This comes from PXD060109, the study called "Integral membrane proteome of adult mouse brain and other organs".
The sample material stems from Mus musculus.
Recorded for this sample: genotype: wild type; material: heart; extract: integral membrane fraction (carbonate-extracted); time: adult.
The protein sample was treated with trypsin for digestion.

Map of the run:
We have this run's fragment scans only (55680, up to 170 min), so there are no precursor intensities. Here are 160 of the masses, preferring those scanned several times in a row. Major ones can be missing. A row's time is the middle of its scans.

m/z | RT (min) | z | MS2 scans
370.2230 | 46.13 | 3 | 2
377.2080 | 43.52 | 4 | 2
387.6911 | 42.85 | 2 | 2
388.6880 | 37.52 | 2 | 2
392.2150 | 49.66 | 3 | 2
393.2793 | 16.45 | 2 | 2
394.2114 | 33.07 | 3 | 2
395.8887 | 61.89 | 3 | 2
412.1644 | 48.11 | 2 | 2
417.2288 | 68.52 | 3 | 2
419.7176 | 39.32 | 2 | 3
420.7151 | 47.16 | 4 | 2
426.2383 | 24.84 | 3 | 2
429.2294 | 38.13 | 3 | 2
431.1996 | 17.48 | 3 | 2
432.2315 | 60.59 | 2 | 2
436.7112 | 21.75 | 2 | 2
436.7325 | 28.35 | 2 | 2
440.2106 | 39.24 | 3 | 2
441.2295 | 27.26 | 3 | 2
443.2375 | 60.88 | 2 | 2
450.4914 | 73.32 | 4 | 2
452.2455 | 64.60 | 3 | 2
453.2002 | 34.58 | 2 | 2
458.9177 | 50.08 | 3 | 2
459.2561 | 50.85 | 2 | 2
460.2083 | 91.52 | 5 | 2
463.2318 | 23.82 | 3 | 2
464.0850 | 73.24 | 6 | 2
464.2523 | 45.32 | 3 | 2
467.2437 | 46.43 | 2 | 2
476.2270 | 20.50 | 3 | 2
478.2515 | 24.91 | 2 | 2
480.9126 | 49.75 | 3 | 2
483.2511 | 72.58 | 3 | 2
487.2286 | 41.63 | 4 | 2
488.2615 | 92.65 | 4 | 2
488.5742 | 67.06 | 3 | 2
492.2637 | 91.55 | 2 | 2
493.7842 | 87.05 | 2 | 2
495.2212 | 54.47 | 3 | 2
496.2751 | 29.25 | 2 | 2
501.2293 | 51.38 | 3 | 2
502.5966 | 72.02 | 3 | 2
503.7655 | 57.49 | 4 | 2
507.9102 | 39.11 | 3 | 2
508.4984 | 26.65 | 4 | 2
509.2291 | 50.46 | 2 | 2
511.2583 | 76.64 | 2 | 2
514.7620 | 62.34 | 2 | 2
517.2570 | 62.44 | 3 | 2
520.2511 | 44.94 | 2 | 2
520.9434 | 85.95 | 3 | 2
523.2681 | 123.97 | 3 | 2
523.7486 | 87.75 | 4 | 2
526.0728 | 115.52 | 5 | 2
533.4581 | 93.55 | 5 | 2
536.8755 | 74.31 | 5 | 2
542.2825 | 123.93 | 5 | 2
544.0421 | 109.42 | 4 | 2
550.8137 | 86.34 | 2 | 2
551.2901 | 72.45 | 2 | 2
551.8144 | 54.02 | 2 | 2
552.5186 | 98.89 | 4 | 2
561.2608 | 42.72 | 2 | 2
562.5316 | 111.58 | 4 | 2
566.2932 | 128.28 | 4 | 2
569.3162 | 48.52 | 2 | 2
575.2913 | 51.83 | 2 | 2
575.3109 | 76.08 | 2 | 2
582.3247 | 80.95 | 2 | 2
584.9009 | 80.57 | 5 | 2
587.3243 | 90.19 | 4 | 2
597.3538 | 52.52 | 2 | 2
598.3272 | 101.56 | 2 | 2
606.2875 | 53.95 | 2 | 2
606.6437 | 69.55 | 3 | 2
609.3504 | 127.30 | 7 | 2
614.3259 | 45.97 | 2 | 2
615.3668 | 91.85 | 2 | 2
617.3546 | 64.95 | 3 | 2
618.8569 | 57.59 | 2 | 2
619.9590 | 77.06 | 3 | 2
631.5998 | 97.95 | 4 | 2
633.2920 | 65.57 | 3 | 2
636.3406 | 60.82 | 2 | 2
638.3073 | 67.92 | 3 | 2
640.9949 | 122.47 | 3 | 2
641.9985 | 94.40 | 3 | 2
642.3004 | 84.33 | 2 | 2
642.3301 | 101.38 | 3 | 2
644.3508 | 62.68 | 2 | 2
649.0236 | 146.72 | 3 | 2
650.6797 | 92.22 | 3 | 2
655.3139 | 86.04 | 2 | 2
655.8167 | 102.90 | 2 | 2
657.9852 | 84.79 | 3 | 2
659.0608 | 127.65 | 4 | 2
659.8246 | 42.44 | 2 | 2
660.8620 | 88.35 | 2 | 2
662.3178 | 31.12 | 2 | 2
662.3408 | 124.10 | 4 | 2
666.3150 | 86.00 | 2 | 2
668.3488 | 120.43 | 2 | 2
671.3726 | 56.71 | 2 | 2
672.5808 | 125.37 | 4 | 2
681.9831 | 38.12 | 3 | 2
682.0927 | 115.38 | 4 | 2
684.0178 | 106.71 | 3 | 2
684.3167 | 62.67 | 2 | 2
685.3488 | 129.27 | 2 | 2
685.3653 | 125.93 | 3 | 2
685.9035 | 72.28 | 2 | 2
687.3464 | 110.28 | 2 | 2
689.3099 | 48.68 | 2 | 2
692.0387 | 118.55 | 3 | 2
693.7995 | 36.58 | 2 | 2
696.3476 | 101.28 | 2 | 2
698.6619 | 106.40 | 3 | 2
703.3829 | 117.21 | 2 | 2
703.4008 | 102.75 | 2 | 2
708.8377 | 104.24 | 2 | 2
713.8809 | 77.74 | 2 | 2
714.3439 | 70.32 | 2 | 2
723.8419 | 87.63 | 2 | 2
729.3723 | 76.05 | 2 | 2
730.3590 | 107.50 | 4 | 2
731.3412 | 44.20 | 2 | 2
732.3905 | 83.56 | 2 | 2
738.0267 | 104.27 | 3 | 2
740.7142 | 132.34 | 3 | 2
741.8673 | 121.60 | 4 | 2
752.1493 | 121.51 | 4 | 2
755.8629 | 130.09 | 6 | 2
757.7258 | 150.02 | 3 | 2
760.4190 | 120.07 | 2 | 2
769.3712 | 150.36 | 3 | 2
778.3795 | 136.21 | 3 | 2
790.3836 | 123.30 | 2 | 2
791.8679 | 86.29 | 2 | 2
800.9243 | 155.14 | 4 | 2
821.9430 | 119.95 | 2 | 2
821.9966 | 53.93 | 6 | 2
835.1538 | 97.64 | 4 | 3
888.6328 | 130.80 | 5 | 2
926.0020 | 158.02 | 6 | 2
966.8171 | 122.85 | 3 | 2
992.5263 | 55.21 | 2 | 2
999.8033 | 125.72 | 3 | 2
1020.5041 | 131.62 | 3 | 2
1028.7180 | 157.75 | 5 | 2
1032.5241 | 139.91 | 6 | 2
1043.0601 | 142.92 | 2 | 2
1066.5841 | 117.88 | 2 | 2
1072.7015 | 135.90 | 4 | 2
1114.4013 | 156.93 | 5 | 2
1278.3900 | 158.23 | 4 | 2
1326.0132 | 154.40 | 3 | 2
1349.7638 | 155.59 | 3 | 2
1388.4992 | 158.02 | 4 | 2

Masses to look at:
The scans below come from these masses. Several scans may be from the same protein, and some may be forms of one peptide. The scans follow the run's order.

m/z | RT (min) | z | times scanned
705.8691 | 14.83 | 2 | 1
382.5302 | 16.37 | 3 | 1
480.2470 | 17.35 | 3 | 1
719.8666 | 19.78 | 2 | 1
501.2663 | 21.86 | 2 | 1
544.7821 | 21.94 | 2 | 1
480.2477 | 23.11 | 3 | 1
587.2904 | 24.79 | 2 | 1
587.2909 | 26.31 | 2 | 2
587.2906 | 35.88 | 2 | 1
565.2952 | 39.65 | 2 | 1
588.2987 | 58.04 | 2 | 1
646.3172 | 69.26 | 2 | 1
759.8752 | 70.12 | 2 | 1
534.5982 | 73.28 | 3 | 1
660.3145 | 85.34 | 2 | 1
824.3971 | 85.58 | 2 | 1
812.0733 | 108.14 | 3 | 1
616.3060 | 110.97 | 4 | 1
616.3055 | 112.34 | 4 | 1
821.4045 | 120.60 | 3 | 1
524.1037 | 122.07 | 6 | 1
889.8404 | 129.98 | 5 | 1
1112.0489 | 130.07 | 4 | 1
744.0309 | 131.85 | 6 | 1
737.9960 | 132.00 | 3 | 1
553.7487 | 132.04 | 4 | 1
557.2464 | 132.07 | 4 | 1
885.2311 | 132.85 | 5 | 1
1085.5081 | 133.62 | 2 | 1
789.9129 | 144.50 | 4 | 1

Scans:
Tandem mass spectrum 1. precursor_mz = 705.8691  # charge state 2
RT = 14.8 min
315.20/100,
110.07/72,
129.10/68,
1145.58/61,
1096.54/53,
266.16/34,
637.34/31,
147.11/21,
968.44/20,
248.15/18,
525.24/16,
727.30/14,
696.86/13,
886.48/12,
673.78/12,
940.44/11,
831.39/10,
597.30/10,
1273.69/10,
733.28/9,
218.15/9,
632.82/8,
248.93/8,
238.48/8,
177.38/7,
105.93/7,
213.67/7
Peptide call: HKGSDSDQLKPAK, probability 99%
Source protein: Electron transfer flavoprotein-ubiquinone oxidoreductase, mitochondrial (Etfdh, Q921G7)
Peaks accounted for: 110.07 H immonium, 129.10 y1-H2O, 147.11 y1, 218.15 y2, 248.15 b2-H2O, 266.16 b2, 315.20 y3, 525.24 b5, 597.30 b11++, 632.82 b12++, 637.34 y12++, 696.86 precursor-H2O++, 727.30 b7, 886.48 y8, 940.44 a9, 968.44 b9, 1096.54 b10, 1145.58 y11, 1273.69 y12

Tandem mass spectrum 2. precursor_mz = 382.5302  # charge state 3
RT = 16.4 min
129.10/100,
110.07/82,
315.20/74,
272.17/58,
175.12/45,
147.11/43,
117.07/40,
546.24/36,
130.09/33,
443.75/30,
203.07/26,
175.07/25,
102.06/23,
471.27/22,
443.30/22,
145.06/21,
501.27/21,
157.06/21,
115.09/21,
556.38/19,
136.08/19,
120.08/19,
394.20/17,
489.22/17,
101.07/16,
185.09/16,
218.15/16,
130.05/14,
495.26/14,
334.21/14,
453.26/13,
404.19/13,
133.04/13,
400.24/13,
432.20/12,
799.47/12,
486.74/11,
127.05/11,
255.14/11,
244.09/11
Compared with scan 1, this peptide measures about 265.15 Da lighter. Recurring here: that scan's y1, y2 and y3.
Peptide call: GSDSDQLKPAK, probability 99%
Source protein: Electron transfer flavoprotein-ubiquinone oxidoreductase, mitochondrial (Etfdh, Q921G7)
Peaks accounted for: 101.07 Q immonium, 117.07 a2, 127.05 b2-H2O, 129.10 y1-H2O, 130.09 y1-NH3, 145.06 b2, 147.11 y1, 218.15 y2, 315.20 y3, 334.21 y6-NH3++, 400.24 y7++, 443.30 y4, 443.75 y8++, 501.27 y9++, 556.38 y5, 799.47 y7

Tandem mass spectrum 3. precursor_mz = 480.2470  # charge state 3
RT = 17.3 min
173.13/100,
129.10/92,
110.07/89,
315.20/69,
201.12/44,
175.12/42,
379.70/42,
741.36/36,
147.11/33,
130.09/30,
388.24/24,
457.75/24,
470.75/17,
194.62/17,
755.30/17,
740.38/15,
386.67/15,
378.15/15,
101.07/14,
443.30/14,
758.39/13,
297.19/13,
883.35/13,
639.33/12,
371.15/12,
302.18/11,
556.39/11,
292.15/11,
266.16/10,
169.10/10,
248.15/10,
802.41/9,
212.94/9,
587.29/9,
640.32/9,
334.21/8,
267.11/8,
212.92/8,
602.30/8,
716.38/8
Relative to scan 1, this peptide measures about 28.00 Da heavier. Shared peaks include scan 1's b2, y1 and y3. Shifted by that mass: scan 1's b7 to 755.30.
Peptide call: HKGSDS(fo)DQLKPAK, probability 70%; HKGS(fo)DSDQLKPAK, probability 15%; something else, probability 15%
Same sequence; the site is what is uncertain.
Source protein: Electron transfer flavoprotein-ubiquinone oxidoreductase, mitochondrial (Etfdh, Q921G7)
Peaks accounted for, taking the likeliest candidate: 101.07 Q immonium, 110.07 H immonium, 129.10 y1-H2O, 130.09 y1-NH3, 147.11 y1, 169.10 internal PA, 201.12 y2-NH3, 248.15 b2-H2O, 266.16 b2, 297.19 y3-H2O, 315.20 y3, 334.21 y6-NH3++, 378.15 b7++, 443.30 y4, 457.75 y8++, 556.39 y5, 587.29 y11++, 602.30 b11-H2O++, 755.30 b7, 883.35 b8

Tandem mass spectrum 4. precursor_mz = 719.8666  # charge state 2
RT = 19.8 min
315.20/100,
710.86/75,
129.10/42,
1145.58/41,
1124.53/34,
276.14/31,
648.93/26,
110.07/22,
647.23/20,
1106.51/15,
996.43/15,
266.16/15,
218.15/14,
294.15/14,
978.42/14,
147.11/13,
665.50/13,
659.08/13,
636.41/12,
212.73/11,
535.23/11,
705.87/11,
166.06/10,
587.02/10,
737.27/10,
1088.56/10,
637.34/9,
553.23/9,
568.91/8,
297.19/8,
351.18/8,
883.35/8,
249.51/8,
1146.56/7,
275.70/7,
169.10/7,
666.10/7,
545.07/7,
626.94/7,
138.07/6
Relative to scan 1, the neutral mass is about 27.99 Da heavier. Shared peaks include scan 1's y1, y2, y3, y11 and y12++. Moved by the same mass: scan 1's b2 to 294.15, b5 to 553.23, b9 to 996.43, b10 to 1124.53.
Peptide call: (fo)-HKGSDSDQLKPAK, probability 85%; something else, probability 15%
Source protein: Electron transfer flavoprotein-ubiquinone oxidoreductase, mitochondrial (Etfdh, Q921G7)
Peaks accounted for: 110.07 H immonium, 129.10 y1-H2O, 138.07 a1, 147.11 y1, 166.06 b1, 169.10 internal PA, 218.15 y2, 266.16 a2, 276.14 b2-H2O, 294.15 b2, 297.19 y3-H2O, 315.20 y3, 351.18 b3, 535.23 b5-H2O, 553.23 b5, 637.34 y12++, 710.86 precursor-H2O++, 737.27 b7-H2O, 883.35 b8, 978.42 b9-H2O, 996.43 b9, 1088.56 y10, 1106.51 b10-H2O, 1124.53 b10, 1145.58 y11

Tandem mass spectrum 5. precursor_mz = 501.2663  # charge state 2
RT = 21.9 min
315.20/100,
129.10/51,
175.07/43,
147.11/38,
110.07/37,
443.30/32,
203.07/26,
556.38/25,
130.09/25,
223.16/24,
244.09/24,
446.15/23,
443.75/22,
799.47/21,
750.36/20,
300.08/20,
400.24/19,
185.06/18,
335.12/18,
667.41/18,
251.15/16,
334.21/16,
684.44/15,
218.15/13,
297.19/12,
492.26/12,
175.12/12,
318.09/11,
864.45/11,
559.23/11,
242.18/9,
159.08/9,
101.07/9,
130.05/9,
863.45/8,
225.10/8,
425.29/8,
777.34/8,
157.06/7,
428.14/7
Compared with scan 2, this peptide measures about 144.05 Da lighter. The peaks in common include scan 2's y1, y2, y3, y4, y5, y7, y7++ and y8++.
Peptide call: DSDQLKPAK, probability 99%
Source protein: Electron transfer flavoprotein-ubiquinone oxidoreductase, mitochondrial (Etfdh, Q921G7)
Peaks accounted for: 101.07 Q immonium, 129.10 y1-H2O, 130.09 y1-NH3, 147.11 y1, 175.07 a2, 185.06 b2-H2O, 203.07 b2, 218.15 y2, 242.18 internal LK, 244.09 internal DQ, 297.19 y3-H2O, 300.08 b3-H2O, 315.20 y3, 318.09 b3, 334.21 y6-NH3++, 400.24 y7++, 425.29 y4-H2O, 428.14 b4-H2O, 443.30 y4, 443.75 y8++, 446.15 b4, 492.26 precursor-H2O++, 556.38 y5, 559.23 b5, 667.41 y6-NH3, 684.44 y6, 799.47 y7

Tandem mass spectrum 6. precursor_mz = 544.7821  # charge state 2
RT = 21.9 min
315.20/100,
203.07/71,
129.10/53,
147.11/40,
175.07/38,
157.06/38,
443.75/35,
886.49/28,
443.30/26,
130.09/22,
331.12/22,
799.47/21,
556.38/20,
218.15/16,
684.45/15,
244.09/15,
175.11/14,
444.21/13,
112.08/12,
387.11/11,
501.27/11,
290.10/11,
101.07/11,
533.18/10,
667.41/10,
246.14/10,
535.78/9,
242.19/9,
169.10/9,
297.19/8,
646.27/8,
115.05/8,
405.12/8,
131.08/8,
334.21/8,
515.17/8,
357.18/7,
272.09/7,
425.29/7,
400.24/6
Compared with scan 2, the neutral mass is about 57.02 Da lighter. The peaks in common include scan 2's y2, y3, y4, y5, y7, y7++, y8++ and y9++.
Peptide call: SDSDQLKPAK, probability 99%
Source protein: Electron transfer flavoprotein-ubiquinone oxidoreductase, mitochondrial (Etfdh, Q921G7)
Peaks accounted for: 101.07 Q immonium, 129.10 y1-H2O, 130.09 y1-NH3, 147.11 y1, 169.10 internal PA, 175.07 a2, 203.07 b2, 218.15 y2, 242.19 internal LK, 244.09 internal DQ, 272.09 b3-H2O, 290.10 b3, 297.19 y3-H2O, 315.20 y3, 331.12 internal SDQ, 334.21 y6-NH3++, 357.18 internal DQL, 387.11 b4-H2O, 400.24 y7++, 405.12 b4, 425.29 y4-H2O, 443.30 y4, 443.75 y8++, 444.21 internal SDQL, 501.27 y9++, 515.17 b5-H2O, 533.18 b5, 535.78 precursor-H2O++, 556.38 y5, 646.27 b6, 667.41 y6-NH3, 684.45 y6, 799.47 y7, 886.49 y8

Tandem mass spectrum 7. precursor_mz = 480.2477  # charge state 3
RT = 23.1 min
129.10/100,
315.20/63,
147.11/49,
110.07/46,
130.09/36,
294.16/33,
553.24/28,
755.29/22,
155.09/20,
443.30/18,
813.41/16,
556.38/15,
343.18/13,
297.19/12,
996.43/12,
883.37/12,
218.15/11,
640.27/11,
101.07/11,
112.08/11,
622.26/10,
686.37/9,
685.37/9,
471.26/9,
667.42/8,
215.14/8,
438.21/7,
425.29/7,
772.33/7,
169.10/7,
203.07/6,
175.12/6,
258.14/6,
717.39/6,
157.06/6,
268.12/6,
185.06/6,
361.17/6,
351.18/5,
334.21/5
The same neutral mass as scan 4, at another charge, but 3 min later. The peaks in common include scan 4's b2, b3, b5, b9, y1, y2 and y3.
Peptide call: (fo)-HKGSDSDQLKPAK, probability 85%; something else, probability 15%
Source protein: Electron transfer flavoprotein-ubiquinone oxidoreductase, mitochondrial (Etfdh, Q921G7)
Peaks accounted for: 101.07 Q immonium, 110.07 H immonium, 129.10 y1-H2O, 130.09 y1-NH3, 147.11 y1, 169.10 internal PA, 185.06 internal SD-H2O, 203.07 internal SD, 218.15 y2, 268.12 b5-H2O++, 294.16 b2, 297.19 y3-H2O, 315.20 y3, 334.21 y6-NH3++, 351.18 b3, 438.21 b4, 443.30 y4, 553.24 b5, 556.38 y5, 622.26 b6-H2O, 640.27 b6, 667.42 y6-NH3, 755.29 b7, 996.43 b9

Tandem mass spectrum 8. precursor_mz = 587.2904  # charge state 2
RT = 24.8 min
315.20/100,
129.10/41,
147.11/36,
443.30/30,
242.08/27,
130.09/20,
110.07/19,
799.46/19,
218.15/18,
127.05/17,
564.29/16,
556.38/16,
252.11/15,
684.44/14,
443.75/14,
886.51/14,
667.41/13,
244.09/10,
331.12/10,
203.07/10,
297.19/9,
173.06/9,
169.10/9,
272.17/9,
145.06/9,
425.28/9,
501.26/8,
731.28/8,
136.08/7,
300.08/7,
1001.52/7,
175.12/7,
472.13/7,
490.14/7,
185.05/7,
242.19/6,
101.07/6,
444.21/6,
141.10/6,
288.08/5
Against scan 2, the neutral mass is about 28.00 Da heavier. The peaks in common include scan 2's y1, y2, y3, y4, y5, y7, y8++ and y9++. Moved by the same mass: that scan's b2 to 173.06.
Peptide call: (fo)-GSDSDQLKPAK, probability 80%; GS(fo)DSDQLKPAK, probability 10%
Same sequence; the site is what is uncertain.
Source protein: Electron transfer flavoprotein-ubiquinone oxidoreductase, mitochondrial (Etfdh, Q921G7)
Peaks accounted for, taking the likeliest candidate: 101.07 Q immonium, 129.10 y1-H2O, 130.09 y1-NH3, 141.10 internal PA-CO, 145.06 a2, 147.11 y1, 169.10 internal PA, 173.06 b2, 185.05 internal SD-H2O, 203.07 internal SD, 218.15 y2, 242.19 internal LK, 244.09 internal DQ, 288.08 b3, 297.19 y3-H2O, 315.20 y3, 331.12 internal SDQ, 425.28 y4-H2O, 443.30 y4, 443.75 y8++, 444.21 internal SDQL, 472.13 b5-H2O, 490.14 b5, 501.26 y9++, 556.38 y5, 667.41 y6-NH3, 684.44 y6, 731.28 b7, 799.46 y7, 886.51 y8, 1001.52 y9

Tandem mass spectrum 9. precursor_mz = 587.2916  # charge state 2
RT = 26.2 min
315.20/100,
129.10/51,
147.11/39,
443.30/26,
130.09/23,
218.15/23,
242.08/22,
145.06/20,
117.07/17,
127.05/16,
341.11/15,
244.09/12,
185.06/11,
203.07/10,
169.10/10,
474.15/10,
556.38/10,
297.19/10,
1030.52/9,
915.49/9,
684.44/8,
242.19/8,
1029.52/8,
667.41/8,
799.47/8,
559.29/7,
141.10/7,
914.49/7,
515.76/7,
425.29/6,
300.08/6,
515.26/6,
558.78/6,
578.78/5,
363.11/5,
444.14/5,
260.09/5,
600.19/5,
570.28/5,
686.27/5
Against scan 2, this peptide measures about 28.00 Da heavier. Recurring here: that scan's b2, y1, y2, y3, y4, y5 and y7. Shifted by that mass, divided by the ion's charge: that scan's y9++ to 515.26.
Peptide call: GSDS(fo)DQLKPAK, probability 90%
Source protein: Electron transfer flavoprotein-ubiquinone oxidoreductase, mitochondrial (Etfdh, Q921G7)
Peaks accounted for: 117.07 a2, 127.05 b2-H2O, 129.10 y1-H2O, 130.09 y1-NH3, 141.10 internal PA-CO, 145.06 b2, 147.11 y1, 169.10 internal PA, 185.06 internal SD-H2O, 203.07 internal SD, 218.15 y2, 242.08 b3-H2O, 242.19 internal LK, 244.09 internal DQ, 260.09 b3, 297.19 y3-H2O, 315.20 y3, 425.29 y4-H2O, 443.30 y4, 474.15 internal DS(fo)DQ, 515.26 y9++, 515.76 y9++ isotope, 556.38 y5, 558.78 y10++, 600.19 b6-H2O, 667.41 y6-NH3, 684.44 y6, 799.47 y7, 914.49 y8, 1029.52 y9, 1030.52 y9 isotope

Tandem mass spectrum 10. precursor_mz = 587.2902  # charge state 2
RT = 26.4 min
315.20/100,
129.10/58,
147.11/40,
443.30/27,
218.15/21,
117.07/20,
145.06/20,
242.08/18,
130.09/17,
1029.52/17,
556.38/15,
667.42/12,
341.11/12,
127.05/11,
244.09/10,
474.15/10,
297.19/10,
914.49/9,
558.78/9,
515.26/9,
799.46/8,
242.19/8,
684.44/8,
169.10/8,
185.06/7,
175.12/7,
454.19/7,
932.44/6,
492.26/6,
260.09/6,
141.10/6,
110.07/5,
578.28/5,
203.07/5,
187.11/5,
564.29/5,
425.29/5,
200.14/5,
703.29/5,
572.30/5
Same precursor as scan 9 and at about the same time. Shared peaks include that scan's y4, y5, y6, y7, y8, y9, y9++ and y10++.
Peptide call: GSDS(fo)DQLKPAK, probability 90%
Source protein: Electron transfer flavoprotein-ubiquinone oxidoreductase, mitochondrial (Etfdh, Q921G7)
Peaks accounted for: 117.07 a2, 127.05 b2-H2O, 129.10 y1-H2O, 130.09 y1-NH3, 141.10 internal PA-CO, 145.06 b2, 147.11 y1, 169.10 internal PA, 185.06 internal SD-H2O, 200.14 y2-H2O, 203.07 internal SD, 218.15 y2, 242.08 b3-H2O, 242.19 internal LK, 244.09 internal DQ, 260.09 b3, 297.19 y3-H2O, 315.20 y3, 425.29 y4-H2O, 443.30 y4, 474.15 internal DS(fo)DQ, 515.26 y9++, 556.38 y5, 558.78 y10++, 578.28 precursor-H2O++, 667.42 y6-NH3, 684.44 y6, 799.46 y7, 914.49 y8, 1029.52 y9

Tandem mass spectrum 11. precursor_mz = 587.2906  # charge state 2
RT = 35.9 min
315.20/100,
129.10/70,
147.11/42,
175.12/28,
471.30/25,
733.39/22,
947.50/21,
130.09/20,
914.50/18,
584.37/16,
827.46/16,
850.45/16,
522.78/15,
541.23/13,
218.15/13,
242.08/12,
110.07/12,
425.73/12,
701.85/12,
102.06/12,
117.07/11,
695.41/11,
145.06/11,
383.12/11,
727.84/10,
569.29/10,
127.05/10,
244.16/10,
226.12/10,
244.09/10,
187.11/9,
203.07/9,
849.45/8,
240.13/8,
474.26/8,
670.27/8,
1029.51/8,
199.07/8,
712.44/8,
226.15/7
Same precursor as scan 10, but 9 min later. A modification may sit on another residue here, which would move the fragments between the two sites. Shared peaks include scan 10's b2, y1, y2, y3, y8 and y9.
Peptide call: GSDSDQLK(fo)PAK, probability 90%
Source protein: Electron transfer flavoprotein-ubiquinone oxidoreductase, mitochondrial (Etfdh, Q921G7)
Peaks accounted for: 117.07 a2, 127.05 b2-H2O, 129.10 y1-H2O, 130.09 y1-NH3, 145.06 b2, 147.11 y1, 203.07 internal SD, 218.15 y2, 242.08 b3-H2O, 244.09 internal DQ, 315.20 y3, 471.30 y4, 584.37 y5, 695.41 y6-NH3, 712.44 y6, 827.46 y7, 914.50 y8, 1029.51 y9

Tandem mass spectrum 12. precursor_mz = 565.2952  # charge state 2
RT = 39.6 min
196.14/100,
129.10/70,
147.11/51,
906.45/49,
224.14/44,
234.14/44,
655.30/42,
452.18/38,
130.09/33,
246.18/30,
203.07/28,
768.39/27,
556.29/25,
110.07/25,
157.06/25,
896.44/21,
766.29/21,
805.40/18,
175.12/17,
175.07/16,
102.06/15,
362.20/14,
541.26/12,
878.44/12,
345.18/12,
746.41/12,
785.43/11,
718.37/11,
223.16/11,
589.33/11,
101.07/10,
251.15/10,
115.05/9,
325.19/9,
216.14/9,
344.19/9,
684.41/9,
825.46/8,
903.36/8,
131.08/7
Peptide call: no reliable match

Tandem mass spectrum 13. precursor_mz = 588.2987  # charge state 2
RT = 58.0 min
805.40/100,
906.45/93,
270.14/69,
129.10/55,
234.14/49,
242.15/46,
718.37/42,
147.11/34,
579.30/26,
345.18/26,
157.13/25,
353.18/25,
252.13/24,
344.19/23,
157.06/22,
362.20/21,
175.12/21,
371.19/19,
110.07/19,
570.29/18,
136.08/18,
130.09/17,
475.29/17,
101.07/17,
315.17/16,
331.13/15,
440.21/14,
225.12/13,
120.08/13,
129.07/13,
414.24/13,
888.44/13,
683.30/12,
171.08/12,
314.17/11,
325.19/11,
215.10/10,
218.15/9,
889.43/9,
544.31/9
Peptide call: (fo)-QLTSENLQSK, probability 90%
Source protein: Electron transfer flavoprotein-ubiquinone oxidoreductase, mitochondrial (Etfdh, Q921G7)
Peaks accounted for: 101.07 Q immonium, 129.07 a1, 129.10 y1-H2O, 130.09 y1-NH3, 147.11 y1, 157.06 b1, 234.14 y2, 242.15 a2, 252.13 b2-H2O, 270.14 b2, 331.13 internal SEN, 344.19 y3-H2O, 345.18 y3-NH3, 353.18 b3-H2O, 362.20 y3, 371.19 b3, 440.21 b4-H2O, 475.29 y4, 579.30 precursor-H2O++, 683.30 b6-H2O, 718.37 y6, 805.40 y7, 888.44 y8-H2O, 889.43 y8-NH3, 906.45 y8

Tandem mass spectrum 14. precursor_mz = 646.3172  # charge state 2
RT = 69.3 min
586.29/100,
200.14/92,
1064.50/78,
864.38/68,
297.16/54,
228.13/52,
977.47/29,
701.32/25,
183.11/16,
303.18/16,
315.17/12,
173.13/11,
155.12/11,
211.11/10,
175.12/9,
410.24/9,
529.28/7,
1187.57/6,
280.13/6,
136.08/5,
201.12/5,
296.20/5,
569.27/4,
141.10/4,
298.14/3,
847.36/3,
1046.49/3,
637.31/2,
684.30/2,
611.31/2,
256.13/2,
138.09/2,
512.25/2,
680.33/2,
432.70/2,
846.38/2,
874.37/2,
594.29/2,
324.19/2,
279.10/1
Peptide call: NLSIYDGPEQR, probability 99%
Source protein: Electron transfer flavoprotein-ubiquinone oxidoreductase, mitochondrial (Etfdh, Q921G7)
Peaks accounted for: 136.08 Y immonium, 173.13 internal LS-CO, 175.12 y1, 183.11 internal LS-H2O, 200.14 a2, 201.12 internal LS, 211.11 b2-NH3, 228.13 b2, 279.10 internal YD, 297.16 b3-H2O, 298.14 b3-NH3, 303.18 y2, 315.17 b3, 410.24 b4-H2O, 432.70 y7++, 512.25 y4-NH3, 529.28 y4, 569.27 y5-NH3, 586.29 y5, 637.31 precursor-H2O++, 684.30 y6-NH3, 701.32 y6, 846.38 y7-H2O, 847.36 y7-NH3, 864.38 y7, 977.47 y8, 1046.49 y9-H2O, 1064.50 y9

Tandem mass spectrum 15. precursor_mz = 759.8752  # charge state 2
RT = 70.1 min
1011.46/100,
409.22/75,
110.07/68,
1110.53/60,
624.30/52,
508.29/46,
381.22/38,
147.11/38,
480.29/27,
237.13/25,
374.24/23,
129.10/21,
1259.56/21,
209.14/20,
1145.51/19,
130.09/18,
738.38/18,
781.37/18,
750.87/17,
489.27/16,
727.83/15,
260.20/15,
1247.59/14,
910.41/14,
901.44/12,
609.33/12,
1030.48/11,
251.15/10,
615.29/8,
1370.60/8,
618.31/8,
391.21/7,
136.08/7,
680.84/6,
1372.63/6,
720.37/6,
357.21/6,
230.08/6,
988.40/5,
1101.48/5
Peptide call: TGLHVTEYEDNLK, probability 99%
Source protein: Electron transfer flavoprotein-ubiquinone oxidoreductase, mitochondrial (Etfdh, Q921G7)
Peaks accounted for: 110.07 H immonium, 129.10 y1-H2O, 130.09 y1-NH3, 136.08 Y immonium, 147.11 y1, 209.14 internal HV-CO, 230.08 internal DN, 237.13 internal HV, 251.15 internal LH, 260.20 y2, 357.21 y3-NH3, 374.24 y3, 381.22 a4, 391.21 b4-H2O, 409.22 b4, 480.29 a5, 489.27 y4, 508.29 b5, 609.33 b6, 615.29 y10-H2O++, 618.31 y5, 624.30 y10++, 680.84 y11++, 720.37 b7-H2O, 738.38 b7, 750.87 precursor-H2O++, 781.37 y6, 901.44 b8, 910.41 y7, 1011.46 y8, 1030.48 b9, 1110.53 y9, 1145.51 b10, 1247.59 y10, 1259.56 b11, 1372.63 b12

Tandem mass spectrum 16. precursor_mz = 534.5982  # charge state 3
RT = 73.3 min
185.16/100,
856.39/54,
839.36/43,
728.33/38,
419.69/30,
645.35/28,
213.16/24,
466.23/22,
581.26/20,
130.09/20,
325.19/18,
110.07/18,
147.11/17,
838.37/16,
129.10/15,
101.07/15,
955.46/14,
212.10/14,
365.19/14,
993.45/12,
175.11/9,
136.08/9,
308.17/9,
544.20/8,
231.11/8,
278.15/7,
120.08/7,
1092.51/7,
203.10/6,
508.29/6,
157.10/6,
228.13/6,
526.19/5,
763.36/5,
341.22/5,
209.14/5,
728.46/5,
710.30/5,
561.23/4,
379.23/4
Peptide call: TTGLHVTEYED(-h2o)NLK, probability 30%; TTGLHVTEYE(-h2o)DNLK, probability 5%; something else, probability 65%
Same sequence; the site is what is uncertain.
Source protein: Electron transfer flavoprotein-ubiquinone oxidoreductase, mitochondrial (Etfdh, Q921G7), if the peptide is right
Peaks accounted for, taking the likeliest candidate: 110.07 H immonium, 129.10 y1-H2O, 130.09 y1-NH3, 136.08 Y immonium, 147.11 y1, 175.11 a2, 203.10 b2, 308.17 internal GLH, 728.33 b13++, 763.36 y6, 993.45 y8, 1092.51 y9

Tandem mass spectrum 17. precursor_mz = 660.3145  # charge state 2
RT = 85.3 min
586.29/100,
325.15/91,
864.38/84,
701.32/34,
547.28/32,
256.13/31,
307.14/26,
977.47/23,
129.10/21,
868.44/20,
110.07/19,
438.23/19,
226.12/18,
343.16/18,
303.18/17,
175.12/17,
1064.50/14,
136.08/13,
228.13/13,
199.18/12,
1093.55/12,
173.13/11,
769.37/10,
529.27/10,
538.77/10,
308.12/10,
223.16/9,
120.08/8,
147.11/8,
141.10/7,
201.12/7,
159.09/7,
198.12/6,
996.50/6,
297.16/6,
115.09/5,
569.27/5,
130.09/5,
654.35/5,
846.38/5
Relative to scan 14, the neutral mass is about 27.99 Da heavier. The peaks in common include that scan's y1, y2, y4, y5, y6, y7, y8 and y9. Moved by the same mass: that scan's b2 to 256.13, b3 to 343.16.
Peptide call: (fo)-NLSIYDGPEQR, probability 90%
Source protein: Electron transfer flavoprotein-ubiquinone oxidoreductase, mitochondrial (Etfdh, Q921G7)
Peaks accounted for: 136.08 Y immonium, 173.13 internal LS-CO, 175.12 y1, 201.12 internal LS, 228.13 a2, 256.13 b2, 303.18 y2, 325.15 b3-H2O, 343.16 b3, 438.23 b4-H2O, 529.27 y4, 569.27 y5-NH3, 586.29 y5, 701.32 y6, 846.38 y7-H2O, 864.38 y7, 977.47 y8, 1064.50 y9

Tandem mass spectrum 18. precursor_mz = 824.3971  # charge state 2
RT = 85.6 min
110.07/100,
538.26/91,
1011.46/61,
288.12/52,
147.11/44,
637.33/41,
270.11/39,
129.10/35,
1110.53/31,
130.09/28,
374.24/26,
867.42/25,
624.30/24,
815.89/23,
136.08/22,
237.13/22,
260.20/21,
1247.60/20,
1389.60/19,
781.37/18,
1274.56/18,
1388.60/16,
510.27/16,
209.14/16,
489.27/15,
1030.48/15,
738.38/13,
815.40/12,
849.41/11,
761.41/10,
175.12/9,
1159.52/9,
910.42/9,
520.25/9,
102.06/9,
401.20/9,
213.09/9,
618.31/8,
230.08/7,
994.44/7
Relative to scan 15, this peptide measures about 129.04 Da heavier. Shared peaks include that scan's y4, y5, y6, y7, y8, y9, y10 and y10++. Moved by the same mass: scan 15's b4 to 538.26 (b5 here), b5 to 637.33 (b6 here), b6 to 738.38 (b7 here), b7 to 867.42 (b8 here), b8 to 1030.48 (b9 here).
Peptide call: (fo)-TTGLHVTEYEDNLK, probability 80%; something else, probability 20%
Source protein: Electron transfer flavoprotein-ubiquinone oxidoreductase, mitochondrial (Etfdh, Q921G7), if the peptide is right
Peaks accounted for: 102.06 a1, 110.07 H immonium, 129.10 y1-H2O, 130.09 y1-NH3, 136.08 Y immonium, 147.11 y1, 209.14 internal HV-CO, 213.09 b2-H2O, 230.08 internal DN, 237.13 internal HV, 260.20 y2, 270.11 b3-H2O, 288.12 b3, 374.24 y3, 401.20 b4, 489.27 y4, 510.27 a5, 520.25 b5-H2O, 538.26 b5, 618.31 y5, 624.30 y10++, 637.33 b6, 738.38 b7, 781.37 y6, 815.40 precursor-H2O++, 815.89 precursor-NH3++, 849.41 b8-H2O, 867.42 b8, 910.42 y7, 994.44 y8-NH3, 1011.46 y8, 1030.48 b9, 1110.53 y9, 1159.52 b10, 1247.60 y10, 1274.56 b11, 1388.60 b12, 1389.60 b12 isotope

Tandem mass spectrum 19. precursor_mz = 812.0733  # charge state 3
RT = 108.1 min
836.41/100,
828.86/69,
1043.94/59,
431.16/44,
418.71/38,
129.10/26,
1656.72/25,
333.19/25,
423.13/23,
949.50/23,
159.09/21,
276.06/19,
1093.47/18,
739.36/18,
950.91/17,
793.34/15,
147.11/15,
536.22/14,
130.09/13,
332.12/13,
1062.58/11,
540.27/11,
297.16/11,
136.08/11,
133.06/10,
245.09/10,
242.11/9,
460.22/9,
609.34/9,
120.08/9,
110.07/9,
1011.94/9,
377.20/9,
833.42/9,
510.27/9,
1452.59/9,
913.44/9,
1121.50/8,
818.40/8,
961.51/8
Peptide call: TTGLHVTEYEDNLKQSWVWK, probability 90%
Source protein: Electron transfer flavoprotein-ubiquinone oxidoreductase, mitochondrial (Etfdh, Q921G7)
Peaks accounted for: 110.07 H immonium, 129.10 y1-H2O, 130.09 y1-NH3, 136.08 Y immonium, 147.11 y1, 159.09 W immonium, 242.11 b3-H2O, 333.19 y2, 510.27 b5, 609.34 b6, 833.42 y6, 913.44 y14++, 961.51 y7
Probably mixed in: DC(cam)FIVYQGHHGDVGAPM(ox)ADVILPGAAYTEK, 4+, precursor 812.64. Ions: 276.06 b2, 377.20 y3, 423.13 b3, 536.22 b4, 540.27 y4, 739.36 y7, 836.41 y8, 949.50 y9, 1062.58 y10, 1656.72 b15

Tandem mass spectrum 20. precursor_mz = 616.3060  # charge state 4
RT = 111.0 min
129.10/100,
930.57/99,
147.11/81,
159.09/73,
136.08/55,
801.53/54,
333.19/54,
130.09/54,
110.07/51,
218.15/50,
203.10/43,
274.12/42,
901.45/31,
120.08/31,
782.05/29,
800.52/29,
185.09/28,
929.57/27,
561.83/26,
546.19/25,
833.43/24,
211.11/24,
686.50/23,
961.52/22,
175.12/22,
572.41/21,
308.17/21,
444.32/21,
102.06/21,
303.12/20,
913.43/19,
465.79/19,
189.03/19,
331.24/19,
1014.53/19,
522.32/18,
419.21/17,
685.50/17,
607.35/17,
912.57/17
Peptide call: unassigned

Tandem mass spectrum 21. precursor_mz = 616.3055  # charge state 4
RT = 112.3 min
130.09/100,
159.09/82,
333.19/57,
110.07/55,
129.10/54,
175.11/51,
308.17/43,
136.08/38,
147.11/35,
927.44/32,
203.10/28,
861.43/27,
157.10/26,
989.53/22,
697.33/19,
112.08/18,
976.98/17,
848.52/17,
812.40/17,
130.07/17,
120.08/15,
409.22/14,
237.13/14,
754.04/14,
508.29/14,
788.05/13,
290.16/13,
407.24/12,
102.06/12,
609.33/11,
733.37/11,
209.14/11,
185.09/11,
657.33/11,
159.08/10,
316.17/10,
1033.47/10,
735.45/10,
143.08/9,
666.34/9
Relative to scan 19, the neutral mass is about 27.99 Da heavier. The peaks in common include scan 19's b6, y1 and y2. Moved by the same mass, divided by the ion's charge: scan 19's y6 to 861.43, y7 to 989.53, y14++ to 927.44.
Peptide call: TTGLHVTEYEDNLKQS(fo)WVWK, probability 85%; something else, probability 15%
Source protein: Electron transfer flavoprotein-ubiquinone oxidoreductase, mitochondrial (Etfdh, Q921G7)
Peaks accounted for: 102.06 E immonium, 110.07 H immonium, 129.10 y1-H2O, 130.09 y1-NH3, 136.08 Y immonium, 147.11 y1, 159.08 internal TG, 159.09 W immonium, 175.11 a2, 185.09 b2-H2O, 203.10 b2, 209.14 internal HV-CO, 237.13 internal HV, 308.17 internal GLH, 316.17 y2-NH3, 333.19 y2, 407.24 internal GLHV, 409.22 internal TGLH, 609.33 b6, 657.33 y10-H2O++, 666.34 y10++, 697.33 y16+++, 733.37 y5, 754.04 y18+++, 812.40 y12++, 861.43 y6, 927.44 y14++, 976.98 y15++, 989.53 y7

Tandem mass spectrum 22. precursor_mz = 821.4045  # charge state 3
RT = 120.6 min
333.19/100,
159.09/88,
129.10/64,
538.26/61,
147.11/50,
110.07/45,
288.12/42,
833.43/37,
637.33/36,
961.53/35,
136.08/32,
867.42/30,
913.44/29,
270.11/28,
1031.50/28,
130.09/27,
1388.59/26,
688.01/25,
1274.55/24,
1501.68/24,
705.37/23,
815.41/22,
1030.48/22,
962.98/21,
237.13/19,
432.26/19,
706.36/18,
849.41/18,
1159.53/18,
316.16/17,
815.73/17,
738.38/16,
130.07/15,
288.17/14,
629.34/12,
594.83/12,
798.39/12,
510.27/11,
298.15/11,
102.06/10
Peptide call: (fo)-TTGLHVTEYEDNLKQSWVWK, probability 45%; TT(fo)GLHVTEYEDNLKQSWVWK, probability 30%; T(fo)TGLHVTEYEDNLKQSWVWK, probability 10%
Same sequence; the site is what is uncertain.
Source protein: Electron transfer flavoprotein-ubiquinone oxidoreductase, mitochondrial (Etfdh, Q921G7)
Peaks accounted for, taking the likeliest candidate: 102.06 a1, 110.07 H immonium, 129.10 y1-H2O, 130.09 y1-NH3, 136.08 Y immonium, 147.11 y1, 159.09 W immonium, 237.13 internal HV, 270.11 b3-H2O, 288.12 b3, 316.16 y2-NH3, 333.19 y2, 432.26 y3, 510.27 a5, 538.26 b5, 594.83 y9++, 637.33 b6, 705.37 y5, 738.38 b7, 798.39 y12++, 815.73 precursor-NH3+++, 833.43 y6, 849.41 b8-H2O, 867.42 b8, 913.44 y14++, 961.53 y7, 962.98 y15++, 1030.48 b9, 1031.50 y16++, 1159.53 b10, 1274.55 b11, 1388.59 b12, 1501.68 b13

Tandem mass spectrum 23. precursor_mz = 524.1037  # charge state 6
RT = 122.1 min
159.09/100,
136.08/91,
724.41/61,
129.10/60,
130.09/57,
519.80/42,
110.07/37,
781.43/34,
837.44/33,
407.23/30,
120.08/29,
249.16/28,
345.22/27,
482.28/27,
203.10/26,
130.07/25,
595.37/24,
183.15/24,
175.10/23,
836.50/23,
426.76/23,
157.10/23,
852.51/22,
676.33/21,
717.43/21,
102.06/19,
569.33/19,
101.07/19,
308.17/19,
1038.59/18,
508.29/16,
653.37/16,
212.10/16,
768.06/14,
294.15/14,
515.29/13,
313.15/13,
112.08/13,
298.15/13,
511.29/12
Peptide call: TTGLHVTEYEDNLKQSWVWKELHAVR, probability 90%
Source protein: Electron transfer flavoprotein-ubiquinone oxidoreductase, mitochondrial (Etfdh, Q921G7)
Peaks accounted for: 101.07 Q immonium, 102.06 E immonium, 110.07 H immonium, 136.08 Y immonium, 159.09 W immonium, 175.10 a2, 203.10 b2, 308.17 internal GLH, 345.22 y3, 426.76 y7++, 482.28 y4, 508.29 internal KELH, 511.29 y8-NH3++, 519.80 y8++, 569.33 y9++, 595.37 y5, 653.37 y10-H2O++, 724.41 y6, 852.51 y7, 1038.59 y8

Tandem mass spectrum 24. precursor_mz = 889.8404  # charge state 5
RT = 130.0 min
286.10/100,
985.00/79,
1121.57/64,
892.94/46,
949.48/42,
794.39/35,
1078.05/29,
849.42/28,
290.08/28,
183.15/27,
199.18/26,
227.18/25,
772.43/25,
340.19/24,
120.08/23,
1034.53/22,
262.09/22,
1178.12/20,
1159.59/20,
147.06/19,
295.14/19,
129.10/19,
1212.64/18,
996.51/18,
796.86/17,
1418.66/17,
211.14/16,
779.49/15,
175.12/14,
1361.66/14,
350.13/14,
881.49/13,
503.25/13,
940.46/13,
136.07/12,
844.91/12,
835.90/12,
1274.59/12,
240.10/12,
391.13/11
Peptide call: unidentified

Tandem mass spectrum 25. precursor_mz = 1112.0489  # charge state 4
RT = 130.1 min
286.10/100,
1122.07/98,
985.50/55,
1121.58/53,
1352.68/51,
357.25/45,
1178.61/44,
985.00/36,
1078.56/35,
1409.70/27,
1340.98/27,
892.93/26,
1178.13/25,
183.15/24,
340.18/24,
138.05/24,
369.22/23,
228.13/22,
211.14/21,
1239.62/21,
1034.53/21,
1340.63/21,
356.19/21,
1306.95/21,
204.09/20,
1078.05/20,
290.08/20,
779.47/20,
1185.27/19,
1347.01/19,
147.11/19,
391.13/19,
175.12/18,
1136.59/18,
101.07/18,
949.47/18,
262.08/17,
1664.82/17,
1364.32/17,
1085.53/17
Peptide call: no reliable match

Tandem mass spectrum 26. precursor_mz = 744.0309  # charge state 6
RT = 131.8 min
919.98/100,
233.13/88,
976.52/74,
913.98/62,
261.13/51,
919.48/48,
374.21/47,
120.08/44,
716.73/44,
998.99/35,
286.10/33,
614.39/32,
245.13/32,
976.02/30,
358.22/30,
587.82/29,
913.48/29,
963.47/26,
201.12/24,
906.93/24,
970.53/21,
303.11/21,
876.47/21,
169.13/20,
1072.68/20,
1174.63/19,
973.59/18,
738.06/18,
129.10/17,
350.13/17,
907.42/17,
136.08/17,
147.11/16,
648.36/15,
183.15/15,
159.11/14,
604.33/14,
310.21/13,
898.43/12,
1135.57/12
Peptide call: DC(cam)TPIEYPKPDGQISFDLLSSVALS(fo)GTNHEHDQPAHLTLK, probability 15%; DC(cam)TPIEYPKPDGQISFDLLSSVALSGTNHEHDQPAHLT(fo)LK, probability 10%; DC(cam)TPIEYPKPDGQISFDLLSSVALSGT(fo)NHEHDQPAHLTLK, probability 10%; something else, probability 65%
Same sequence; the site is what is uncertain.
Source protein: Electron transfer flavoprotein-ubiquinone oxidoreductase, mitochondrial (Etfdh, Q921G7), if the peptide is right
Peaks accounted for, taking the likeliest candidate: 120.08 F immonium, 129.10 y1-H2O, 136.08 Y immonium, 147.11 y1, 898.43 y16-NH3++, 906.93 y16++, 963.47 y17++, 998.99 y18++, 1135.57 y21++

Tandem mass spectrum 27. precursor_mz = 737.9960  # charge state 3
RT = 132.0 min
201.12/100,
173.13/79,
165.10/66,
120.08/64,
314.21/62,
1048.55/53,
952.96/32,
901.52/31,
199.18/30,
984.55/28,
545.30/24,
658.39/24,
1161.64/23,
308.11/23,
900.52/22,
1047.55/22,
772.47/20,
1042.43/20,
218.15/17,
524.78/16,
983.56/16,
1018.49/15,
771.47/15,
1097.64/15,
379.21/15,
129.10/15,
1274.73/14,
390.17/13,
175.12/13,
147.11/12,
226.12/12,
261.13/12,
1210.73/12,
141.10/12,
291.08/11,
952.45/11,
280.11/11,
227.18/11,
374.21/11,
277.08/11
Peptide call: none found

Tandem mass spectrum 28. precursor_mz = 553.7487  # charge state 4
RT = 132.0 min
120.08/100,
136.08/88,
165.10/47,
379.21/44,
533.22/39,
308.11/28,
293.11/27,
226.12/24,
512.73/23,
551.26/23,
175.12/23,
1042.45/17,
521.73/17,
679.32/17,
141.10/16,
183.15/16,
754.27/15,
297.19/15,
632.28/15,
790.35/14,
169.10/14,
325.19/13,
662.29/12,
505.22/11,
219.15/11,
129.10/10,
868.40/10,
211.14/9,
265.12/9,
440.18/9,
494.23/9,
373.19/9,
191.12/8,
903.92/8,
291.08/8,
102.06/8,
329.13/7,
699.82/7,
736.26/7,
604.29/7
Peptide call: FC(cam)PAGVYEFVPLEQGDGFR plus an aluminium ion in place of three protons (+23.958 Da), site not determined, probability 90%
Source protein: Electron transfer flavoprotein-ubiquinone oxidoreductase, mitochondrial (Etfdh, Q921G7)
Peaks accounted for: 102.06 E immonium, 120.08 F immonium, 136.08 Y immonium, 141.10 internal PA-CO, 169.10 internal PA, 175.12 y1, 183.15 internal PL-CO, 211.14 internal PL, 226.12 internal PAG, 265.12 internal YE-CO, 293.11 internal YE, 308.11 b2, 325.19 internal PAGV, 329.13 internal C(cam)PA, 379.21 y3, 440.18 internal YEF, 494.23 y4, 505.22 a5, 512.73 y9-H2O++, 521.73 y9++, 533.22 b5, 551.26 y5, 604.29 a6, 632.28 b6, 662.29 y6-NH3, 679.32 y6, 1042.45 y9

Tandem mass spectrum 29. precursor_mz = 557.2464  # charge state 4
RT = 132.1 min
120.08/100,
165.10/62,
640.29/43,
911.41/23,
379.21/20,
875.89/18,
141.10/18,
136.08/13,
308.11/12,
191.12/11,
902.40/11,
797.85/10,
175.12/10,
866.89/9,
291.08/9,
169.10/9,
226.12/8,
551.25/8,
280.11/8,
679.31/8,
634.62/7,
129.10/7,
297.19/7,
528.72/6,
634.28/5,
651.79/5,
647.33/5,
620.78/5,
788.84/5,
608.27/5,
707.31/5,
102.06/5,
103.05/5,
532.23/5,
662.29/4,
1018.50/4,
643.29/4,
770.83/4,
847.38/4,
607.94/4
Relative to scan 28, this peptide measures about 13.99 Da heavier. The peaks in common include scan 28's b2, y1, y3, y5 and y6.
Peptide call: FC(cam)PAGVYEFVPLEQGDGFR with a calcium ion in place of two protons (+37.947 Da) (unlocalised), probability 90%
Source protein: Electron transfer flavoprotein-ubiquinone oxidoreductase, mitochondrial (Etfdh, Q921G7)
Peaks accounted for: 102.06 E immonium, 120.08 F immonium, 136.08 Y immonium, 141.10 internal PA-CO, 169.10 internal PA, 175.12 y1, 226.12 internal PAG, 280.11 a2, 308.11 b2, 379.21 y3, 551.25 y5, 640.29 internal PLEQGD, 662.29 y6-NH3, 679.31 y6, 707.31 y12-H2O++, 788.84 y13-H2O++, 797.85 y13++, 847.38 y14++, 866.89 y15-H2O++, 875.89 y15++, 902.40 y16-H2O++, 911.41 y16++, 1018.50 y9

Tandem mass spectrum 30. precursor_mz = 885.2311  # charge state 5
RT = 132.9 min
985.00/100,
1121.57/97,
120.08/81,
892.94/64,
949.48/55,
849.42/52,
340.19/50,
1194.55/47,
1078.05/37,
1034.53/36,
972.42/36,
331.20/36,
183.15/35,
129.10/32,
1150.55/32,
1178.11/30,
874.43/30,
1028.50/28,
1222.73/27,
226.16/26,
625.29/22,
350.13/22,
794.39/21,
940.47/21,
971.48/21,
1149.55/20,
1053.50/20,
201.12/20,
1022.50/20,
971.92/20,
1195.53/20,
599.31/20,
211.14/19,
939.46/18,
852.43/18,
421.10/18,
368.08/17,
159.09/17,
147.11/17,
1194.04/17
Peptide call: DC(triox)TPIEYPKPDGQISFDLLSSVALSGTNHEHDQPAHLTLK, probability 35%; something else, probability 65%
Source protein: Electron transfer flavoprotein-ubiquinone oxidoreductase, mitochondrial (Etfdh, Q921G7), if the peptide is right
Peaks accounted for: 120.08 F immonium, 129.10 y1-H2O, 147.11 y1, 183.15 internal PI-CO, 201.12 internal IS, 211.14 internal PI, 226.16 internal PK, 340.19 internal PIE, 350.13 internal SFD, 368.08 b3, 849.42 y15++, 892.94 y16++, 940.47 y17-H2O++, 949.48 y17++, 985.00 y18++, 1034.53 y19++, 1078.05 y20++, 1121.57 y21++, 1178.11 y22++

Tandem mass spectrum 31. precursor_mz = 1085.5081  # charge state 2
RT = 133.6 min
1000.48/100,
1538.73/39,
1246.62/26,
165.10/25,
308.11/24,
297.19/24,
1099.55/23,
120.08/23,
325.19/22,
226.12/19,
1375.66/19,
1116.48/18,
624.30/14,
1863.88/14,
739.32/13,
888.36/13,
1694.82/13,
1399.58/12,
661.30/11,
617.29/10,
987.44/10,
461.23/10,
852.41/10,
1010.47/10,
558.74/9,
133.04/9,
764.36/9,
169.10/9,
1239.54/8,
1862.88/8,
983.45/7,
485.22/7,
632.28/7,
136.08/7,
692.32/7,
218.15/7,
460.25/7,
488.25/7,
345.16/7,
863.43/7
Peptide call: FC(cam)PAGVYEFVPLEQGD(-h2o)GFR, probability 35%; something else, probability 65%
Source protein: Electron transfer flavoprotein-ubiquinone oxidoreductase, mitochondrial (Etfdh, Q921G7), if the peptide is right
Peaks accounted for: 120.08 F immonium, 133.04 C(cam) immonium, 136.08 Y immonium, 169.10 internal PA, 226.12 internal PAG, 308.11 b2, 325.19 internal PAGV, 488.25 internal PAGVY, 617.29 internal PAGVYE, 632.28 b6, 661.30 y6, 983.45 y9-NH3, 1000.48 y9, 1099.55 y10, 1246.62 y11, 1375.66 y12, 1538.73 y13

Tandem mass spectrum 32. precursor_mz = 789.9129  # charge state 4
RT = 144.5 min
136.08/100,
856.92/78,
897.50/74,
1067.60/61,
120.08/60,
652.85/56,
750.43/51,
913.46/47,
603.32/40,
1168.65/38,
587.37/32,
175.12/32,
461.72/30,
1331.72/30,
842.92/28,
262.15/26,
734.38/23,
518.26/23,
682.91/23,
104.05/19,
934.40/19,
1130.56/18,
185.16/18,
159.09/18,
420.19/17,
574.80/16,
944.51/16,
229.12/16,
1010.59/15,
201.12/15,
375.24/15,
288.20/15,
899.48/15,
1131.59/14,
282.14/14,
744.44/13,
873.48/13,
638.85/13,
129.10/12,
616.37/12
Peptide call: NIRPSC(cam)HGILGVYGGMIYTGIFYWILR, probability 99%
Source protein: Electron transfer flavoprotein-ubiquinone oxidoreductase, mitochondrial (Etfdh, Q921G7)
Peaks accounted for: 104.05 M immonium, 120.08 F immonium, 136.08 Y immonium, 159.09 W immonium, 175.12 y1, 288.20 y2, 461.72 b8++, 518.26 b9++, 574.80 b10++, 587.37 y4, 603.32 b11++, 652.85 b12++, 734.38 b13++, 750.43 y5, 856.92 b16++, 897.50 y6, 913.46 b17++, 1010.59 y7, 1067.60 y8, 1130.56 b21++, 1168.65 y9, 1331.72 y10

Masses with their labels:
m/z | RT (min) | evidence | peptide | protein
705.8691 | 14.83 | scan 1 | HKGSDSDQLKPAK | Etfdh
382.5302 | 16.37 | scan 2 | GSDSDQLKPAK | Etfdh
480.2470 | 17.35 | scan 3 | HKGSDS(fo)DQLKPAK (site uncertain) | Etfdh
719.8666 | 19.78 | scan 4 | (fo)-HKGSDSDQLKPAK | Etfdh
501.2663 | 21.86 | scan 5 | DSDQLKPAK | Etfdh
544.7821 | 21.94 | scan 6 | SDSDQLKPAK | Etfdh
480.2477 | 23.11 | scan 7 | (fo)-HKGSDSDQLKPAK | Etfdh
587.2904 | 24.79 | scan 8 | (fo)-GSDSDQLKPAK (site uncertain) | Etfdh
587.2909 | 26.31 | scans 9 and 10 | GSDS(fo)DQLKPAK | Etfdh
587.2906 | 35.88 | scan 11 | GSDSDQLK(fo)PAK | Etfdh
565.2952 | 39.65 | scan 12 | unknown | -
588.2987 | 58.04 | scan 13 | (fo)-QLTSENLQSK | Etfdh
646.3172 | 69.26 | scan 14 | NLSIYDGPEQR | Etfdh
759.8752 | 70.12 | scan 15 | TGLHVTEYEDNLK | Etfdh
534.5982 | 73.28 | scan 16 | TTGLHVTEYED(-h2o)NLK (only a guess) | Etfdh, if the peptide is right
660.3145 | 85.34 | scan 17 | (fo)-NLSIYDGPEQR | Etfdh
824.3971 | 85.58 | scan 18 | (fo)-TTGLHVTEYEDNLK (uncertain) | Etfdh, if the peptide is right
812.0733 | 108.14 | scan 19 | TTGLHVTEYEDNLKQSWVWK | Etfdh
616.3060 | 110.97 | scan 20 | unknown | -
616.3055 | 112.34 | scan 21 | TTGLHVTEYEDNLKQS(fo)WVWK | Etfdh
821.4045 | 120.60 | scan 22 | (fo)-TTGLHVTEYEDNLKQSWVWK (site uncertain) | Etfdh
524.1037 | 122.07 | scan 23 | TTGLHVTEYEDNLKQSWVWKELHAVR | Etfdh
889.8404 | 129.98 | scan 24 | unknown | -
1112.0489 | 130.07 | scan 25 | unknown | -
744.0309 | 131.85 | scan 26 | DC(cam)TPIEYPKPDGQISFDLLSSVALS(fo)GTNHEHDQPAHLTLK (only a guess) | Etfdh, if the peptide is right
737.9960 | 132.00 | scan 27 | unknown | -
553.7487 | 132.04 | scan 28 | FC(cam)PAGVYEFVPLEQGDGFR plus an aluminium ion in place of three protons (+23.958 Da), site not determined | Etfdh
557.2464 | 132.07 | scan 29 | FC(cam)PAGVYEFVPLEQGDGFR, carrying a calcium ion in place of two protons (+37.947 Da) at an undetermined site | Etfdh
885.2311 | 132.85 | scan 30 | DC(triox)TPIEYPKPDGQISFDLLSSVALSGTNHEHDQPAHLTLK (only a guess) | Etfdh, if the peptide is right
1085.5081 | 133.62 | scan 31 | FC(cam)PAGVYEFVPLEQGD(-h2o)GFR (only a guess) | Etfdh, if the peptide is right
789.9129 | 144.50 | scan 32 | NIRPSC(cam)HGILGVYGGMIYTGIFYWILR | Etfdh

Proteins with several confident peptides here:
- Scans 1, 2, 3, 4, 5, 6, 7, 8, 9, 10, 11, 13, 14, 15, 17, 19, 21, 22, 23, 28, 29 and 32: 11 peptides of Electron transfer flavoprotein-ubiquinone oxidoreductase, mitochondrial (Etfdh, Q921G7). These scans cover residues 416-478, 487-499 and 548-577 of its 616 residues. Scans 16, 18, 26, 30 and 31 may belong here too.